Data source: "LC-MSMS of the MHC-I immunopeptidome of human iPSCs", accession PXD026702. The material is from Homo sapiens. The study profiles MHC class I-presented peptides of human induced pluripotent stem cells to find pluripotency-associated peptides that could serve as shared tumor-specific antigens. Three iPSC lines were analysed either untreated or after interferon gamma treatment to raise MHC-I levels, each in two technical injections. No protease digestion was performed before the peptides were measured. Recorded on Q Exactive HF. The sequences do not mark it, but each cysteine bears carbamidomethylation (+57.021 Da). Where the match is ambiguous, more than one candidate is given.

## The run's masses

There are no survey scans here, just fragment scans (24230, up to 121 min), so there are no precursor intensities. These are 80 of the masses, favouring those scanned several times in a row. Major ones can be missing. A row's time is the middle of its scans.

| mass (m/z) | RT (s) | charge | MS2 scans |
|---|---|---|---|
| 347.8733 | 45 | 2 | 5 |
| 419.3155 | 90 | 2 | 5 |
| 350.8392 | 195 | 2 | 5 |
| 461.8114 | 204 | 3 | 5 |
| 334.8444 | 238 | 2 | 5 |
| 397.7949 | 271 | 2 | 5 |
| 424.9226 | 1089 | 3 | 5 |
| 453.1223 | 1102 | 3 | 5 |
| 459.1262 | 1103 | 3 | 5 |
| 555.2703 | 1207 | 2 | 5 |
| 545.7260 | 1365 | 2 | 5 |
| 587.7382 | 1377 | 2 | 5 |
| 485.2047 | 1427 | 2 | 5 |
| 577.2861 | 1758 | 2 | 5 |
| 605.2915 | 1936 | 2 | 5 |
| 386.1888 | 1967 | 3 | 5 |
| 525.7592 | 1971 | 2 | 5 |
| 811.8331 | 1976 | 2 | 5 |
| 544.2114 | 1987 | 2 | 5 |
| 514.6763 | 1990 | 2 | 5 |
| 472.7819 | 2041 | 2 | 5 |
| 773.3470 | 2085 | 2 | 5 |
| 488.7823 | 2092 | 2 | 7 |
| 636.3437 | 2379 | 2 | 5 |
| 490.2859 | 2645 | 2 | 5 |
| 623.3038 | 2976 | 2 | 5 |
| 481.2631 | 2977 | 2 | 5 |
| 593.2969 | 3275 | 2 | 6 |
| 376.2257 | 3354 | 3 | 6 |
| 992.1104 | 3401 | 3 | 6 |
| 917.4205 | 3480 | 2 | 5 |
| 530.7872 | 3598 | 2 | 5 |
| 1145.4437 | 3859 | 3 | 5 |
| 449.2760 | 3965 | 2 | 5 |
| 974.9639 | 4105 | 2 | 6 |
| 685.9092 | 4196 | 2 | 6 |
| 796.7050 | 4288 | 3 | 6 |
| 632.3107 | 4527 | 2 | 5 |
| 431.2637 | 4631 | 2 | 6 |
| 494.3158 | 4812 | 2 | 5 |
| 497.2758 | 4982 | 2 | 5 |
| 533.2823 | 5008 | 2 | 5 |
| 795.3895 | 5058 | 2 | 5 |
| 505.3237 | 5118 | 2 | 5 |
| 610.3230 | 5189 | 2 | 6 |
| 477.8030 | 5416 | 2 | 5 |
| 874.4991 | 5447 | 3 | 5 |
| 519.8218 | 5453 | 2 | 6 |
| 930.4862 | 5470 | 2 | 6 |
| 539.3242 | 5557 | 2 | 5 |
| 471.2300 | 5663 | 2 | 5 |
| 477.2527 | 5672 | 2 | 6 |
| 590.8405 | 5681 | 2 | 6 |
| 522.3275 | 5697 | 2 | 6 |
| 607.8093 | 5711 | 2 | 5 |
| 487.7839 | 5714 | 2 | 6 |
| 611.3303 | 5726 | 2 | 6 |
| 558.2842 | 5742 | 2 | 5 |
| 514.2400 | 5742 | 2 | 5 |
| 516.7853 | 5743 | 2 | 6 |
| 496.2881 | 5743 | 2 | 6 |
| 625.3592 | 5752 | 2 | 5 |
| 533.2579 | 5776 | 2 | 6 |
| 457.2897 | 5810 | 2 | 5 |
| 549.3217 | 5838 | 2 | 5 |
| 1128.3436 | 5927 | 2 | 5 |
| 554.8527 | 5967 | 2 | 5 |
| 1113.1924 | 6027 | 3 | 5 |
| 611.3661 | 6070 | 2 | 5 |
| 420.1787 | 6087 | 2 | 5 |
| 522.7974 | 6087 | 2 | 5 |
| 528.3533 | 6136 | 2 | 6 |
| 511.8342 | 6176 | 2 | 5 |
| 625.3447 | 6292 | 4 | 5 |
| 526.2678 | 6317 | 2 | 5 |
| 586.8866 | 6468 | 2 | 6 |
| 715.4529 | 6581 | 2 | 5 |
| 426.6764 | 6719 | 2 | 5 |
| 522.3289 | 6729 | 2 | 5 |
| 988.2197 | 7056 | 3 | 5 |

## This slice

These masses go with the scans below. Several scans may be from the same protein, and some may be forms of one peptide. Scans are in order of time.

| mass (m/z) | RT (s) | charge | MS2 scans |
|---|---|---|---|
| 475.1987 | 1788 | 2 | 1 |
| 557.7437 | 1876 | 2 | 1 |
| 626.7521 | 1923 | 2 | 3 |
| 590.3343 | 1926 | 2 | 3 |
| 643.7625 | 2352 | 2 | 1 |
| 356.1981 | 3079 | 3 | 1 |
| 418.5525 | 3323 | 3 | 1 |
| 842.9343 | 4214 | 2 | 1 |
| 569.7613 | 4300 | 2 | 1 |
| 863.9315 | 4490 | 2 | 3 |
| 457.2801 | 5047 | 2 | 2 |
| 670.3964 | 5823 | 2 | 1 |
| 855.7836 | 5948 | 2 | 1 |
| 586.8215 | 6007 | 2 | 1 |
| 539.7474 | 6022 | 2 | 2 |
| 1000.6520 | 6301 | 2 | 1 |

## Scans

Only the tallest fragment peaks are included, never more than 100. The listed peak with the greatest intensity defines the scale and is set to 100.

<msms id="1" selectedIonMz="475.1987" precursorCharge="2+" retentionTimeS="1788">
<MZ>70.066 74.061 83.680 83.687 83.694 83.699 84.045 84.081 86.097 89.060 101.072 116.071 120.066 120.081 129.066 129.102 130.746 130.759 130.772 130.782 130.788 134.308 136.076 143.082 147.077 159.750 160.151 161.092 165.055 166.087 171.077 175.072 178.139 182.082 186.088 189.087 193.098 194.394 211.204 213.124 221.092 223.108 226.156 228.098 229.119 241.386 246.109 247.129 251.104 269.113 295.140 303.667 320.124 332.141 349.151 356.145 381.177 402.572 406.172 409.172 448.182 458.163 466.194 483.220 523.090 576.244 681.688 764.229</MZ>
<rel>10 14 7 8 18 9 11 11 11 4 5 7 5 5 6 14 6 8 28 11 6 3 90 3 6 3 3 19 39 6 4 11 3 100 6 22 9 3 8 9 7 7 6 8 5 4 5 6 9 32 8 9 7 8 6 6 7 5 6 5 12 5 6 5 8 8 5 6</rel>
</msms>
Leading candidate: TSGYGQSSY (confidence 99%)
Protein: RNA-binding protein FUS (FUS, P35637)
Peaks accounted for: y1 182.082, y2 269.113, y3 356.145, b2 189.087, b3 246.109, b4 409.172, b5 466.194, y2-18 251.104, b2-18 171.077, b3-18 228.098, b5-18 448.182, b6-18 576.244, a1 74.061, a2 161.092, a4 381.177, int. SS-28 147.077, int. SS 175.072, int. GQ 186.088, int. GY-28 193.098, int. GY 221.092, int. YGQ 349.151, int. GYGQ 406.172, Imm-Q-17 84.045, Imm-Q 101.072, Imm-Y 136.076

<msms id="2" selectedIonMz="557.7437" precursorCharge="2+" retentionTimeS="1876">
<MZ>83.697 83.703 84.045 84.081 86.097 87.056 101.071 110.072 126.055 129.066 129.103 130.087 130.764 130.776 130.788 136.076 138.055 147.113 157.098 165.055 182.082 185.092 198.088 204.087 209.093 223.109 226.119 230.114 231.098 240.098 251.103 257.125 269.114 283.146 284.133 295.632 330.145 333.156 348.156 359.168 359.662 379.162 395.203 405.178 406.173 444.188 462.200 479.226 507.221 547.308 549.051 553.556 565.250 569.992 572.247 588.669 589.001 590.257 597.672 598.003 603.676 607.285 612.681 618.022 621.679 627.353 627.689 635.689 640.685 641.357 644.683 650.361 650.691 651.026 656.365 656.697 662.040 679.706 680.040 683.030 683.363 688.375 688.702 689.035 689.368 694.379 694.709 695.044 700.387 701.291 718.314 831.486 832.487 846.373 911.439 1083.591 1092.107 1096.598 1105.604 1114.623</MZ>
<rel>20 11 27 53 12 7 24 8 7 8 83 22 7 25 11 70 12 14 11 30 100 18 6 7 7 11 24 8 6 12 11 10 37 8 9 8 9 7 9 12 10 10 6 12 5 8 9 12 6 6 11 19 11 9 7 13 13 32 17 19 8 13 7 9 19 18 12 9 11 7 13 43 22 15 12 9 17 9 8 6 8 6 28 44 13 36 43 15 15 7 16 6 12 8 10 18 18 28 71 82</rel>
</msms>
Leading candidate: PSYGGQQQSY (confidence 99%)
Protein: RNA-binding protein FUS (FUS, P35637)
Peaks accounted for: y1 182.082, y2 269.114, b2 185.092, b3 348.156, b4 405.178, b5 462.200, b6 590.257, b7 718.314, b8 846.373, y2-18 251.103, y3-18 379.162, y4-18 507.221, b3-18 330.145, b5-18 444.188, b6-18 572.247, b7-17 701.291, a2 157.098, int. YGGQ 406.173, Imm-Q-17 84.045, Imm-Q 101.071, Imm-Y 136.076

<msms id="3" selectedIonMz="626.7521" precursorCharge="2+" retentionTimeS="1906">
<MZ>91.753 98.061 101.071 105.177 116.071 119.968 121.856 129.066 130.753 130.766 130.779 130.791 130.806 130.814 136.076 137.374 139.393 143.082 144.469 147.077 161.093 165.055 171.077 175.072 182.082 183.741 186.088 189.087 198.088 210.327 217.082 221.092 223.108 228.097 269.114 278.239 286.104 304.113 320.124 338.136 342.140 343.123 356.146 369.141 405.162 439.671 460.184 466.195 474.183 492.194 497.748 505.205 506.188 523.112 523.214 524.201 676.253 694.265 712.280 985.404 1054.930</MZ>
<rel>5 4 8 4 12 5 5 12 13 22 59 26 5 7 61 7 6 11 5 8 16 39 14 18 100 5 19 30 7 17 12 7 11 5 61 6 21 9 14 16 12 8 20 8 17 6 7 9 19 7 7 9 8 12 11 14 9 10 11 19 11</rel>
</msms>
Compared with scan 1, the neutral mass is about 303.11 Da heavier. The peaks in common include that scan's y1, y2 and y3. Moved by the same mass: that scan's b2 to 492.194 (b5 here), b4 to 712.280 (b7 here).
Leading candidate: STDTSGYGQSSY (confidence 99%)
Protein: RNA-binding protein FUS (FUS, P35637)
Peaks accounted for: y1 182.082, y2 269.114, y3 356.146, b2 189.087, b3 304.113, b4 405.162, b5 492.194, b7 712.280, y3-18 338.136, y4-18 466.195, y5-18 523.214, y5-17 524.201, b2-18 171.077, b3-18 286.104, b5-18 474.183, b7-18 694.265, a2 161.093, int. SS-28 147.077, int. SS 175.072, int. GQ 186.088, int. TD 217.082, int. GY 221.092, Imm-Q 101.071, Imm-Y 136.076

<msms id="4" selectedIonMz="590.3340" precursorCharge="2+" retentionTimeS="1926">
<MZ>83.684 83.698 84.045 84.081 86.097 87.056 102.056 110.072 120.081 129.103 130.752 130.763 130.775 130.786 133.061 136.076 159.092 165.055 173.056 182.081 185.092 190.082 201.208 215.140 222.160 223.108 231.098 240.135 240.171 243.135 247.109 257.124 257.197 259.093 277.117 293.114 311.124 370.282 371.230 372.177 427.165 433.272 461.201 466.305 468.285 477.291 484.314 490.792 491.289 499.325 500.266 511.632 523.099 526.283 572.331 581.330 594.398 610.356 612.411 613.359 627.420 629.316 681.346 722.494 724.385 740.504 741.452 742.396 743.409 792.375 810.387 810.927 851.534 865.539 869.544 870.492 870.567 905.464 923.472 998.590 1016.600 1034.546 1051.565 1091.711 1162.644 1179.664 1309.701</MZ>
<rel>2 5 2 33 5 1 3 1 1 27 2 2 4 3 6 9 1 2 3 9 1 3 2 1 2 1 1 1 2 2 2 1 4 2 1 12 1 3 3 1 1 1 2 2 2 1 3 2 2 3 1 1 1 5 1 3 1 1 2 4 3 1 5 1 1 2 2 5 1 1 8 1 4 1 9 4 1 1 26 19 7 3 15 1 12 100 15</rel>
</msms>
Leading candidate: KKIEKLEEY (confidence 99%)
Protein: Antiviral innate immune response receptor RIG-I (RIGI, O95786)
Peaks accounted for: y1 182.081, y2 311.124, y5 681.346, y6 810.387, y7 923.472, y8 1051.565, y8^2 526.283, b2 257.197, b3 370.282, b4 499.325, b5 627.420, b6 740.504, b7 869.544, b8 998.590, y2-18 293.114, y6-18 792.375, y7-18 905.464, y8-17 1034.546, b2-17 240.171, b6-18 722.494, b7-18 851.534, b8-18^2 490.792, b8-17^2 491.289, p-18^2 581.330, p 1179.664, int. KIE 371.230, int. LEE 372.177, int. IEKL 484.314, Imm-E-18 84.045, Imm-K-17 84.081, Imm-L/I 86.097, Imm-E 102.056, Imm-Y 136.076

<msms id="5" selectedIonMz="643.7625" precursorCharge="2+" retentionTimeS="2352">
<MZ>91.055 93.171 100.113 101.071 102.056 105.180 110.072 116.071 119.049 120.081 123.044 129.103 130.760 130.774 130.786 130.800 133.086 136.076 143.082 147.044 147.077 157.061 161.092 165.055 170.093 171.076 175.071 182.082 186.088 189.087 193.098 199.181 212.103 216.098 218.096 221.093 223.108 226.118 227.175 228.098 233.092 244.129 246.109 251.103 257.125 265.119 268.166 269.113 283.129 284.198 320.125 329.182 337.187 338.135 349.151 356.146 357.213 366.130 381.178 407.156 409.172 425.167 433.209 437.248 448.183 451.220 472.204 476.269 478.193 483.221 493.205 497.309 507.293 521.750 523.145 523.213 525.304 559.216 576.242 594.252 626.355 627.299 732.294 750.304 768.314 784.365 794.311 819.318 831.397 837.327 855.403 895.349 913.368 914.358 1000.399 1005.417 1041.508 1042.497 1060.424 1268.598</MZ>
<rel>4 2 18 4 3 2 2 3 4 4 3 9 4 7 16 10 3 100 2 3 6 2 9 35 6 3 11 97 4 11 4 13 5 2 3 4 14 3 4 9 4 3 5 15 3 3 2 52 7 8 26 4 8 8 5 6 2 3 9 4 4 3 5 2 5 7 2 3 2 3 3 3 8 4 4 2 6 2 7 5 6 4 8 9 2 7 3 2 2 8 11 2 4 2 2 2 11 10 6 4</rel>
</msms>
Against scan 1, this peptide measures about 337.13 Da heavier. Shared peaks include that scan's b2, b3, b4, y1, y2 and y3.
Leading candidate: TSGYGQSSYSSY (confidence 99%)
Protein: RNA-binding protein FUS (FUS, P35637)
Peaks accounted for: y1 182.082, y2 269.113, y3 356.146, b2 189.087, b3 246.109, b4 409.172, b6 594.252, b8 768.314, y2-18 251.103, y3-18 338.135, b2-18 171.076, b3-18 228.098, b5-18 448.183, b6-18 576.242, b8-18 750.304, b9-18 913.368, b9-17 914.358, b10-18 1000.399, a2 161.092, a4 381.178, int. SS-28 147.077, int. SS-18 157.061, int. SS 175.071, int. GQ 186.088, int. GY-28 193.098, int. QS 216.098, int. GY 221.093, int. YGQ 349.151, int. SSYS 425.167, Imm-Q 101.071, Imm-Y 136.076

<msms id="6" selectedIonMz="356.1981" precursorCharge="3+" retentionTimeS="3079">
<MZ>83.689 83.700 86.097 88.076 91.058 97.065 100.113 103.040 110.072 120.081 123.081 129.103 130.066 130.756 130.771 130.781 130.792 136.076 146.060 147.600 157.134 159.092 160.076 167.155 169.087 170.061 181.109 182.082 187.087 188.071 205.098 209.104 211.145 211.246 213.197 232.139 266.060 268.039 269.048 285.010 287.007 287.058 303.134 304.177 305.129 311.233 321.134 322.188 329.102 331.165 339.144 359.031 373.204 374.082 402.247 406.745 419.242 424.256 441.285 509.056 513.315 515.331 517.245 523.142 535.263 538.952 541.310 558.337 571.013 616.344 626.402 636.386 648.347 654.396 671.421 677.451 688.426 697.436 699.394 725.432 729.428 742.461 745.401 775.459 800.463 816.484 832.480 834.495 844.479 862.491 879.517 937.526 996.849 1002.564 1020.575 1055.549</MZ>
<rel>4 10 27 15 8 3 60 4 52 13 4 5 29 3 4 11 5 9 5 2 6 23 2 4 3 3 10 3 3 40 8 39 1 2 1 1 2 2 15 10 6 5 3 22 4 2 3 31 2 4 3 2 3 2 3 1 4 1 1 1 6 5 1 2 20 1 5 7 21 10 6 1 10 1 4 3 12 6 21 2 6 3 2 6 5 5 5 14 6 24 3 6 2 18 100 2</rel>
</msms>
Leading candidate: HAIPLRSSW (confidence 99%)
Protein: Guanine nucleotide-binding protein G(I)/G(S)/G(T) subunit beta-2 (GNB2, P62879) (or a close relative)
Peaks accounted for: y1 205.098, y4 535.263, y5 648.347, y6 745.401, y6^2 373.204, b2 209.104, b3 322.188, b4 419.242, b6 688.426, b7 775.459, b8 862.491, y1-18 187.087, b3-18 304.177, b8-18 844.479, a2 181.109, a8 834.495, int. PLRSS 541.310, Imm-L/I 86.097, Imm-H 110.072, Imm-W 159.092

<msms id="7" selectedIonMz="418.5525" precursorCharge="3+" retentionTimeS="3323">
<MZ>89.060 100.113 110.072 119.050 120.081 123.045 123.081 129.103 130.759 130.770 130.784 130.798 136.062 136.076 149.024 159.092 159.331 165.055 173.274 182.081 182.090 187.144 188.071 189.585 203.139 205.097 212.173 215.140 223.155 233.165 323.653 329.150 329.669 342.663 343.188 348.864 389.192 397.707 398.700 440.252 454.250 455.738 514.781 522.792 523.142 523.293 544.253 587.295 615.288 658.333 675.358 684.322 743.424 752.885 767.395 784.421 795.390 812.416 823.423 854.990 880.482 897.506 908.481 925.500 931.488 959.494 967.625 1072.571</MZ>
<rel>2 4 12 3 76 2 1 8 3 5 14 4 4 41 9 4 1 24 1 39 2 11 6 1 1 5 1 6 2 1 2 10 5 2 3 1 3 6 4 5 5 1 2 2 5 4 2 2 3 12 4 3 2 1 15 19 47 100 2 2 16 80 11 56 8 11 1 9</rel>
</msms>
Leading candidate: KQRFDHIFY (confidence 80%); or REKNFHIFY (confidence 10%)
Another sequence also explains some of the peaks.
Protein: Aldehyde dehydrogenase family 3 member A2 (ALDH3A2, P51648), if the peptide is right
Peaks accounted for (best match): y1 182.081, y2 329.150, b5 675.358, b6 812.416, b7 925.500, b8 1072.571, b5-17 658.333, b5-17^2 329.669, b6-17 795.390, b6-18^2 397.707, b7-17 908.481, b7-18^2 454.250, a6 784.421, a7 897.506, Imm-H 110.072, Imm-F 120.081, Imm-Y 136.076

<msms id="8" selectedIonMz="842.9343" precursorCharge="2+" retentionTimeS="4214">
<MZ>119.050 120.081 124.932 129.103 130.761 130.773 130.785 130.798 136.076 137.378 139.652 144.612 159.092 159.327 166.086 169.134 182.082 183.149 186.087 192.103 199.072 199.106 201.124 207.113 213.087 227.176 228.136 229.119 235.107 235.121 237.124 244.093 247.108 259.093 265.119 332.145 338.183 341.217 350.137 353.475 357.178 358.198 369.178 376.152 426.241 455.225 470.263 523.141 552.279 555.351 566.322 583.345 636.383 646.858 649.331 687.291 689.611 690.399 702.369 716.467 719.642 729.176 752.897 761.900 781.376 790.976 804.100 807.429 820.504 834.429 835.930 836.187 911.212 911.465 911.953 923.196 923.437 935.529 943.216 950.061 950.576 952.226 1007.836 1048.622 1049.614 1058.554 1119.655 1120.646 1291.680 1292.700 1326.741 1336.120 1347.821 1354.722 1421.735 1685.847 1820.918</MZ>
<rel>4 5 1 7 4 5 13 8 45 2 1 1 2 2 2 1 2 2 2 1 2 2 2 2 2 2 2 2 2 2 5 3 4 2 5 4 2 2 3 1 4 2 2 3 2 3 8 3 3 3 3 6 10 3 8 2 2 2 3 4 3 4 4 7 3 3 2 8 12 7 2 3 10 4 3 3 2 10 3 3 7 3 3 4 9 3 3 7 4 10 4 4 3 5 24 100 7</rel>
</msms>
Leading candidate: unassigned

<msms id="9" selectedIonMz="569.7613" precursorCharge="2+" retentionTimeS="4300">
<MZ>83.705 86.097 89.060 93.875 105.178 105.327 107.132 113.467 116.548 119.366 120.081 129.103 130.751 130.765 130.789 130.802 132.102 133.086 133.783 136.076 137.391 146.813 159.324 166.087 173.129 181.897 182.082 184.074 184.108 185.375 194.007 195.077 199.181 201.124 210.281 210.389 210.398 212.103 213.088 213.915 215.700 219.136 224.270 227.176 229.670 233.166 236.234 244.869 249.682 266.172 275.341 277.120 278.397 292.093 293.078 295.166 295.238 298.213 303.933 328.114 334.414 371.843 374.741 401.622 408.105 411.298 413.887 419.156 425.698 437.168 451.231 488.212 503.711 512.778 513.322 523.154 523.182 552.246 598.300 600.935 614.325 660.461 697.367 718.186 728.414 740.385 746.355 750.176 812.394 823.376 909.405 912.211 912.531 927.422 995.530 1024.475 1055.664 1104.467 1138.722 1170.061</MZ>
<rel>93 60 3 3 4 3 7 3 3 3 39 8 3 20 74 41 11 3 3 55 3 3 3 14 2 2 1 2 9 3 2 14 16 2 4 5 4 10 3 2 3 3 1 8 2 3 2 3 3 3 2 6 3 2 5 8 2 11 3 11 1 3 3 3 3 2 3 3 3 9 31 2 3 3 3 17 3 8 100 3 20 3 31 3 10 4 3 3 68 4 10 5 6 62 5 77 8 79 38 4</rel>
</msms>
Leading candidate: NPDDVFREF (confidence 99%)
Protein: DnaJ homolog subfamily B member 6 (DNAJB6, O75190)
Peaks accounted for: y1 166.087, y3 451.231, y4 598.300, y5 697.367, y6 812.394, y7 927.422, y8 1024.475, b2 212.103, y2-18 277.120, y7-18 909.405, b2-17 195.077, a2 184.108, int. PDD 328.114, Imm-F 120.081

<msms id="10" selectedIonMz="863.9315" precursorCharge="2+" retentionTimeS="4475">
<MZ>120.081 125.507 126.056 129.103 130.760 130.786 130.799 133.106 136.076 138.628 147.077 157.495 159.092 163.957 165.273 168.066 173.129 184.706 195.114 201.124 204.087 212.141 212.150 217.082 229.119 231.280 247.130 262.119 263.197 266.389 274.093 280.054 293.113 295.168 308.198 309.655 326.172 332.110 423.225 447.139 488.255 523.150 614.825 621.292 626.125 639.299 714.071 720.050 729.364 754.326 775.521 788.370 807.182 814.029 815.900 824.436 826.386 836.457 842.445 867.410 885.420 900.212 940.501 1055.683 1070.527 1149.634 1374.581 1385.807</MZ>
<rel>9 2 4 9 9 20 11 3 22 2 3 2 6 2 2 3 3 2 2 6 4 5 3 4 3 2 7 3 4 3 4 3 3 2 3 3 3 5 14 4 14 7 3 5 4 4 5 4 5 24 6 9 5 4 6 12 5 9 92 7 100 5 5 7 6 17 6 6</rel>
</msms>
Leading candidate: KLMDPGSLPPLDSEDL (confidence 90%)
Protein: ETS translocation variant 4 (ETV4, P43268)
Peaks accounted for: y2 247.130, y7 788.370, y8 885.420, b4 488.255, b7 729.364, b8 842.445, b11 1149.634, y2-18 229.119, y8-18 867.410, b8-18 824.436, int. SL-28 173.129, int. PP 195.114, int. SL 201.124, int. SE 217.082, int. LPP 308.198, int. PLD 326.172, int. DSE 332.110, int. PPLD 423.225, int. DSED 447.139, int. PPLDSE 639.299

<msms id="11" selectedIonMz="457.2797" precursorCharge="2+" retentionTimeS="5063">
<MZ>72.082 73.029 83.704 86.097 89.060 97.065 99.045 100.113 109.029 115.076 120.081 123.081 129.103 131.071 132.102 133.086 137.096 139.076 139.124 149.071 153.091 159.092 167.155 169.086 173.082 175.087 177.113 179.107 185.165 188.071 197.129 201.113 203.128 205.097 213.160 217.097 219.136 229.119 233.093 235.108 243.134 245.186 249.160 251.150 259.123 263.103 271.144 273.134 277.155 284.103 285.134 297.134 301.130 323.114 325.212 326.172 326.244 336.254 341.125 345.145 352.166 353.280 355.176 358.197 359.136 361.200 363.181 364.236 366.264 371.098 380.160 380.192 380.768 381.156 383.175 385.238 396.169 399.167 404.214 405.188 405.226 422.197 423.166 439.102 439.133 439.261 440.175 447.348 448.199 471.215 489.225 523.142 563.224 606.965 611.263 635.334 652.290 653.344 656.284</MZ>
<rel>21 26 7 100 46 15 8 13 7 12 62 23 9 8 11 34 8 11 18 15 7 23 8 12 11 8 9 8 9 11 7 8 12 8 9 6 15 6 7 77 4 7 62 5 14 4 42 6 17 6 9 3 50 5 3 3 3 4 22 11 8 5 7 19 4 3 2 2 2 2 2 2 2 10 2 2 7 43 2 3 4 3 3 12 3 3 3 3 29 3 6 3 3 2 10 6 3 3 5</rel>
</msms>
Leading candidate: no peptide assigned

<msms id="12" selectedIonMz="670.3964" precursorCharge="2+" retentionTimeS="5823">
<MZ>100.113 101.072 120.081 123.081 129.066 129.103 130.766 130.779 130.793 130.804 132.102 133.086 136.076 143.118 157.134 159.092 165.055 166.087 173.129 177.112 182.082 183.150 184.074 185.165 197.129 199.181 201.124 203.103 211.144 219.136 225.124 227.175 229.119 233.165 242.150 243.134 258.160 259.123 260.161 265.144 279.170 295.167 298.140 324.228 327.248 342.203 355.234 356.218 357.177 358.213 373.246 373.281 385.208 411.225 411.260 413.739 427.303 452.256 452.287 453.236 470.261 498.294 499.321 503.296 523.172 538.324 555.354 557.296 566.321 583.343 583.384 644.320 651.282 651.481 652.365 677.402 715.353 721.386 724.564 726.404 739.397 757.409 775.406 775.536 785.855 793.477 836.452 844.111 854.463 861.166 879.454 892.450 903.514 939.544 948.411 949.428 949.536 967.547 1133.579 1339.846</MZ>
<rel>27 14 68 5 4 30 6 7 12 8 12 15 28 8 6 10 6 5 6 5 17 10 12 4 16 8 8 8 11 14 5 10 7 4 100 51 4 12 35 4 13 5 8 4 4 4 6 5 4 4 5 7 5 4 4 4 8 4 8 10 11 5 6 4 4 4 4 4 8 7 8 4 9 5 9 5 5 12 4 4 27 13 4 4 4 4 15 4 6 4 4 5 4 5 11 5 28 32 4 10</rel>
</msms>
Leading candidate: QLIDLSSPLIQL (confidence 99%)
Protein: G2 and S phase-expressed protein 1 (GTSE1, Q9NYZ3)
Peaks accounted for: y1 132.102, y2 260.161, y3 373.246, y5 583.384, b2 242.150, b3 355.234, b4 470.261, b5 583.343, b7 757.409, b8 854.463, b9 967.547, y2-17 243.134, y3-17 356.218, b2-17 225.124, b4-18 452.256, b4-17 453.236, b5-17 566.321, b6-18 652.365, b7-18 739.397, b8-18 836.452, b9-18 949.536, a1 101.072, a5 555.354, int. PLI 324.228, int. LID 342.203, int. LSSP 385.208, int. SPLI 411.260, int. PLIQ 452.287

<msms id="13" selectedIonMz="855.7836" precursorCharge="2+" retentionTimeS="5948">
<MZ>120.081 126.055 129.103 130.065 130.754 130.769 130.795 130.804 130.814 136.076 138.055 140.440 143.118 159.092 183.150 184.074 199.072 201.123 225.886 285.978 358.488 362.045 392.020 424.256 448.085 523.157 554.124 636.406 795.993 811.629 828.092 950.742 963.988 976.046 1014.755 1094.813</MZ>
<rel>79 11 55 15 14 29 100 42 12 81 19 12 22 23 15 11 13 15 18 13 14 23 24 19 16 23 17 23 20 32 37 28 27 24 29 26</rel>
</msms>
Leading candidate: none found

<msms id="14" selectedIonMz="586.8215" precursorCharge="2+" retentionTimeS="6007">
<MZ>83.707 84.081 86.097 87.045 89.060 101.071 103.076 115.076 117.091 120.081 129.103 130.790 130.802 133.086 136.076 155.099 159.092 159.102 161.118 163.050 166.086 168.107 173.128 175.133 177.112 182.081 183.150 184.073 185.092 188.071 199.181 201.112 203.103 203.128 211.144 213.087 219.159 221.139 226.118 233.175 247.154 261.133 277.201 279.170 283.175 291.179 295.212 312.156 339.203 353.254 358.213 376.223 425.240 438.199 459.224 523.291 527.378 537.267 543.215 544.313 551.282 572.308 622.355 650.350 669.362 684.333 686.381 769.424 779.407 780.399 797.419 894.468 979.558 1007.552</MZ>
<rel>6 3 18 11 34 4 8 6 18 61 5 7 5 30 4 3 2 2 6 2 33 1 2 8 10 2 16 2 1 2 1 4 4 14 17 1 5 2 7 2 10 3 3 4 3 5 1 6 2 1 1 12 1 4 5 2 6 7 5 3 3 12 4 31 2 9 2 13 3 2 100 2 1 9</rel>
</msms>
Leading candidate: LPQPDVFPLF (confidence 99%)
Protein: Protein AATF (AATF, Q9NY61)
Peaks accounted for: y1 166.086, y2 279.170, y3 376.223, y4 523.291, y5 622.355, b2 211.144, b3 339.203, b5 551.282, b6 650.350, b7 797.419, b8 894.468, b9 1007.552, y3-18 358.213, b7-18 779.407, b7-17 780.399, a2 183.150, a7 769.424, a9 979.558, int. PD-28 185.092, int. PD 213.087, int. PQ 226.118, int. PDV 312.156, int. PQPD 438.199, int. PDVF 459.224, int. PQPDV 537.267, int. PDVFPL 669.362, int. PQPDVF 684.333, Imm-L/I 86.097, Imm-Q 101.071, Imm-F 120.081

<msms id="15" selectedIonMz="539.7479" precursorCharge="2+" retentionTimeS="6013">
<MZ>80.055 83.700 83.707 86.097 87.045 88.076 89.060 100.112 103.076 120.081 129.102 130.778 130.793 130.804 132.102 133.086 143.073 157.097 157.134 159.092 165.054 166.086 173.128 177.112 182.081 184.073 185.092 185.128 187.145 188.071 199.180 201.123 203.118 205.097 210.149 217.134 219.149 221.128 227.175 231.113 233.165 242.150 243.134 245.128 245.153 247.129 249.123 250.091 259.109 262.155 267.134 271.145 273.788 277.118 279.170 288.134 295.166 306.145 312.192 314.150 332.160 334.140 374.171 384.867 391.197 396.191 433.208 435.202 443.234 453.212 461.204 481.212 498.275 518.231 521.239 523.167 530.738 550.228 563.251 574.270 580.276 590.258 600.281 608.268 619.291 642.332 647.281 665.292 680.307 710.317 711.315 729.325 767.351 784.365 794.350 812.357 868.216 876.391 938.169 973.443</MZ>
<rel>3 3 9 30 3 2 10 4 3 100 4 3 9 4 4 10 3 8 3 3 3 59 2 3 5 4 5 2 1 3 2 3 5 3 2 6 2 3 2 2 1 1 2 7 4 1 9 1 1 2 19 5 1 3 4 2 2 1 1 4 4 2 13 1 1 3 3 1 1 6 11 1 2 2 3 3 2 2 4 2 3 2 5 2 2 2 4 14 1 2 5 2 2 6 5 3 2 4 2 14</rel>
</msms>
Leading candidate: SPFEFGFTF (confidence 99%)
Protein: DnaJ homolog subfamily B member 6 (DNAJB6, O75190)
Peaks accounted for: y1 166.086, y2 267.134, b2 185.092, b3 332.160, b4 461.204, b5 608.268, b6 665.292, b7 812.357, y2-18 249.123, y3-18 396.191, y4-18 453.212, y5-18 600.281, y6-18 729.325, y7-18 876.391, y8-18 973.443, b3-18 314.150, b5-18 590.258, b6-18 647.281, b7-18 794.350, a2 157.097, a4 433.208, a5 580.276, a7 784.365, p-18^2 530.738, int. FG 205.097, int. PF-28 217.134, int. PF 245.128, int. FE-18 259.109, int. FE 277.118, int. GFT-18 288.134, int. GFT 306.145, int. EFG 334.140, int. PFE 374.171, int. PFEF 521.239, Imm-F 120.081

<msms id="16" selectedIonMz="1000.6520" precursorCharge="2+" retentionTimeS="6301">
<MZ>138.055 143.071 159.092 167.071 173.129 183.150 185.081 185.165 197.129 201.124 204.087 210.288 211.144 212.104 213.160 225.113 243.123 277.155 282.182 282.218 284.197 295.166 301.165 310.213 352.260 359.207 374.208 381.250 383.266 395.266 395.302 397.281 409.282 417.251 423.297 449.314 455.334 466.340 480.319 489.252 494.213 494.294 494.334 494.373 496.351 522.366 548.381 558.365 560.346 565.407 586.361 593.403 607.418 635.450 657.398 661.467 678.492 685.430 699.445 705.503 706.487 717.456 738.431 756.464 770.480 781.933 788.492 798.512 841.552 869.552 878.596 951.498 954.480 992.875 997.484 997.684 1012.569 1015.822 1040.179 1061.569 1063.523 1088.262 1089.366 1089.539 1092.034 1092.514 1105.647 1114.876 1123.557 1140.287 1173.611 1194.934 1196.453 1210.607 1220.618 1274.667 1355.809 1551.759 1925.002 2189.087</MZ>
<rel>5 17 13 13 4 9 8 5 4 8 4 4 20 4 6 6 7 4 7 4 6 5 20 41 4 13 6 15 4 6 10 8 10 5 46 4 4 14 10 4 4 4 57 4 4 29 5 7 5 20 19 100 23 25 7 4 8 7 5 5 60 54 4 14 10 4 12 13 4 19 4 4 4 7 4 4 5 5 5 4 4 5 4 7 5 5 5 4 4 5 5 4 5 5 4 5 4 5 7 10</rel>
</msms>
Leading candidate: unknown

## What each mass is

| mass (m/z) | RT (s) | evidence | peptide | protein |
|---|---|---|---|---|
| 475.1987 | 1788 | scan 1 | TSGYGQSSY | FUS |
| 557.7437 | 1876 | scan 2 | PSYGGQQQSY | FUS |
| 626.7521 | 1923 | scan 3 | STDTSGYGQSSY | FUS |
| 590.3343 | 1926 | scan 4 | KKIEKLEEY | RIGI |
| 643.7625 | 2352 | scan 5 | TSGYGQSSYSSY | FUS |
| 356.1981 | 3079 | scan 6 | HAIPLRSSW | GNB2 (or a close relative) |
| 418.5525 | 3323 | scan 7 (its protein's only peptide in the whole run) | KQRFDHIFY (uncertain) | ALDH3A2, if the peptide is right (rests on one peptide) |
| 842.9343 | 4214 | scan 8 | unlabelled | - |
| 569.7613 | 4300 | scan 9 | NPDDVFREF | DNAJB6 |
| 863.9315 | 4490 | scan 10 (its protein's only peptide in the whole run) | KLMDPGSLPPLDSEDL | ETV4 (rests on one peptide) |
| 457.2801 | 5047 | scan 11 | unlabelled | - |
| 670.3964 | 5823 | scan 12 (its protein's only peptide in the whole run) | QLIDLSSPLIQL | GTSE1 (rests on one peptide) |
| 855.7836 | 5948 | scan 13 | unlabelled | - |
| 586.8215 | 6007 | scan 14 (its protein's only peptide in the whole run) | LPQPDVFPLF | AATF (rests on one peptide) |
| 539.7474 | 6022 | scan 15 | SPFEFGFTF | DNAJB6 |
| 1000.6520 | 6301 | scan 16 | unlabelled | - |

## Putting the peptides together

- Scans 1, 2, 3 and 5: 4 peptides of RNA-binding protein FUS (FUS, P35637). These scans cover residues 44-58 and 134-143 of its 526 residues.
- Scans 9 and 15: 2 peptides of DnaJ homolog subfamily B member 6 (DNAJB6, O75190). These scans cover residues 85-93 and 95-103 of its 326 residues.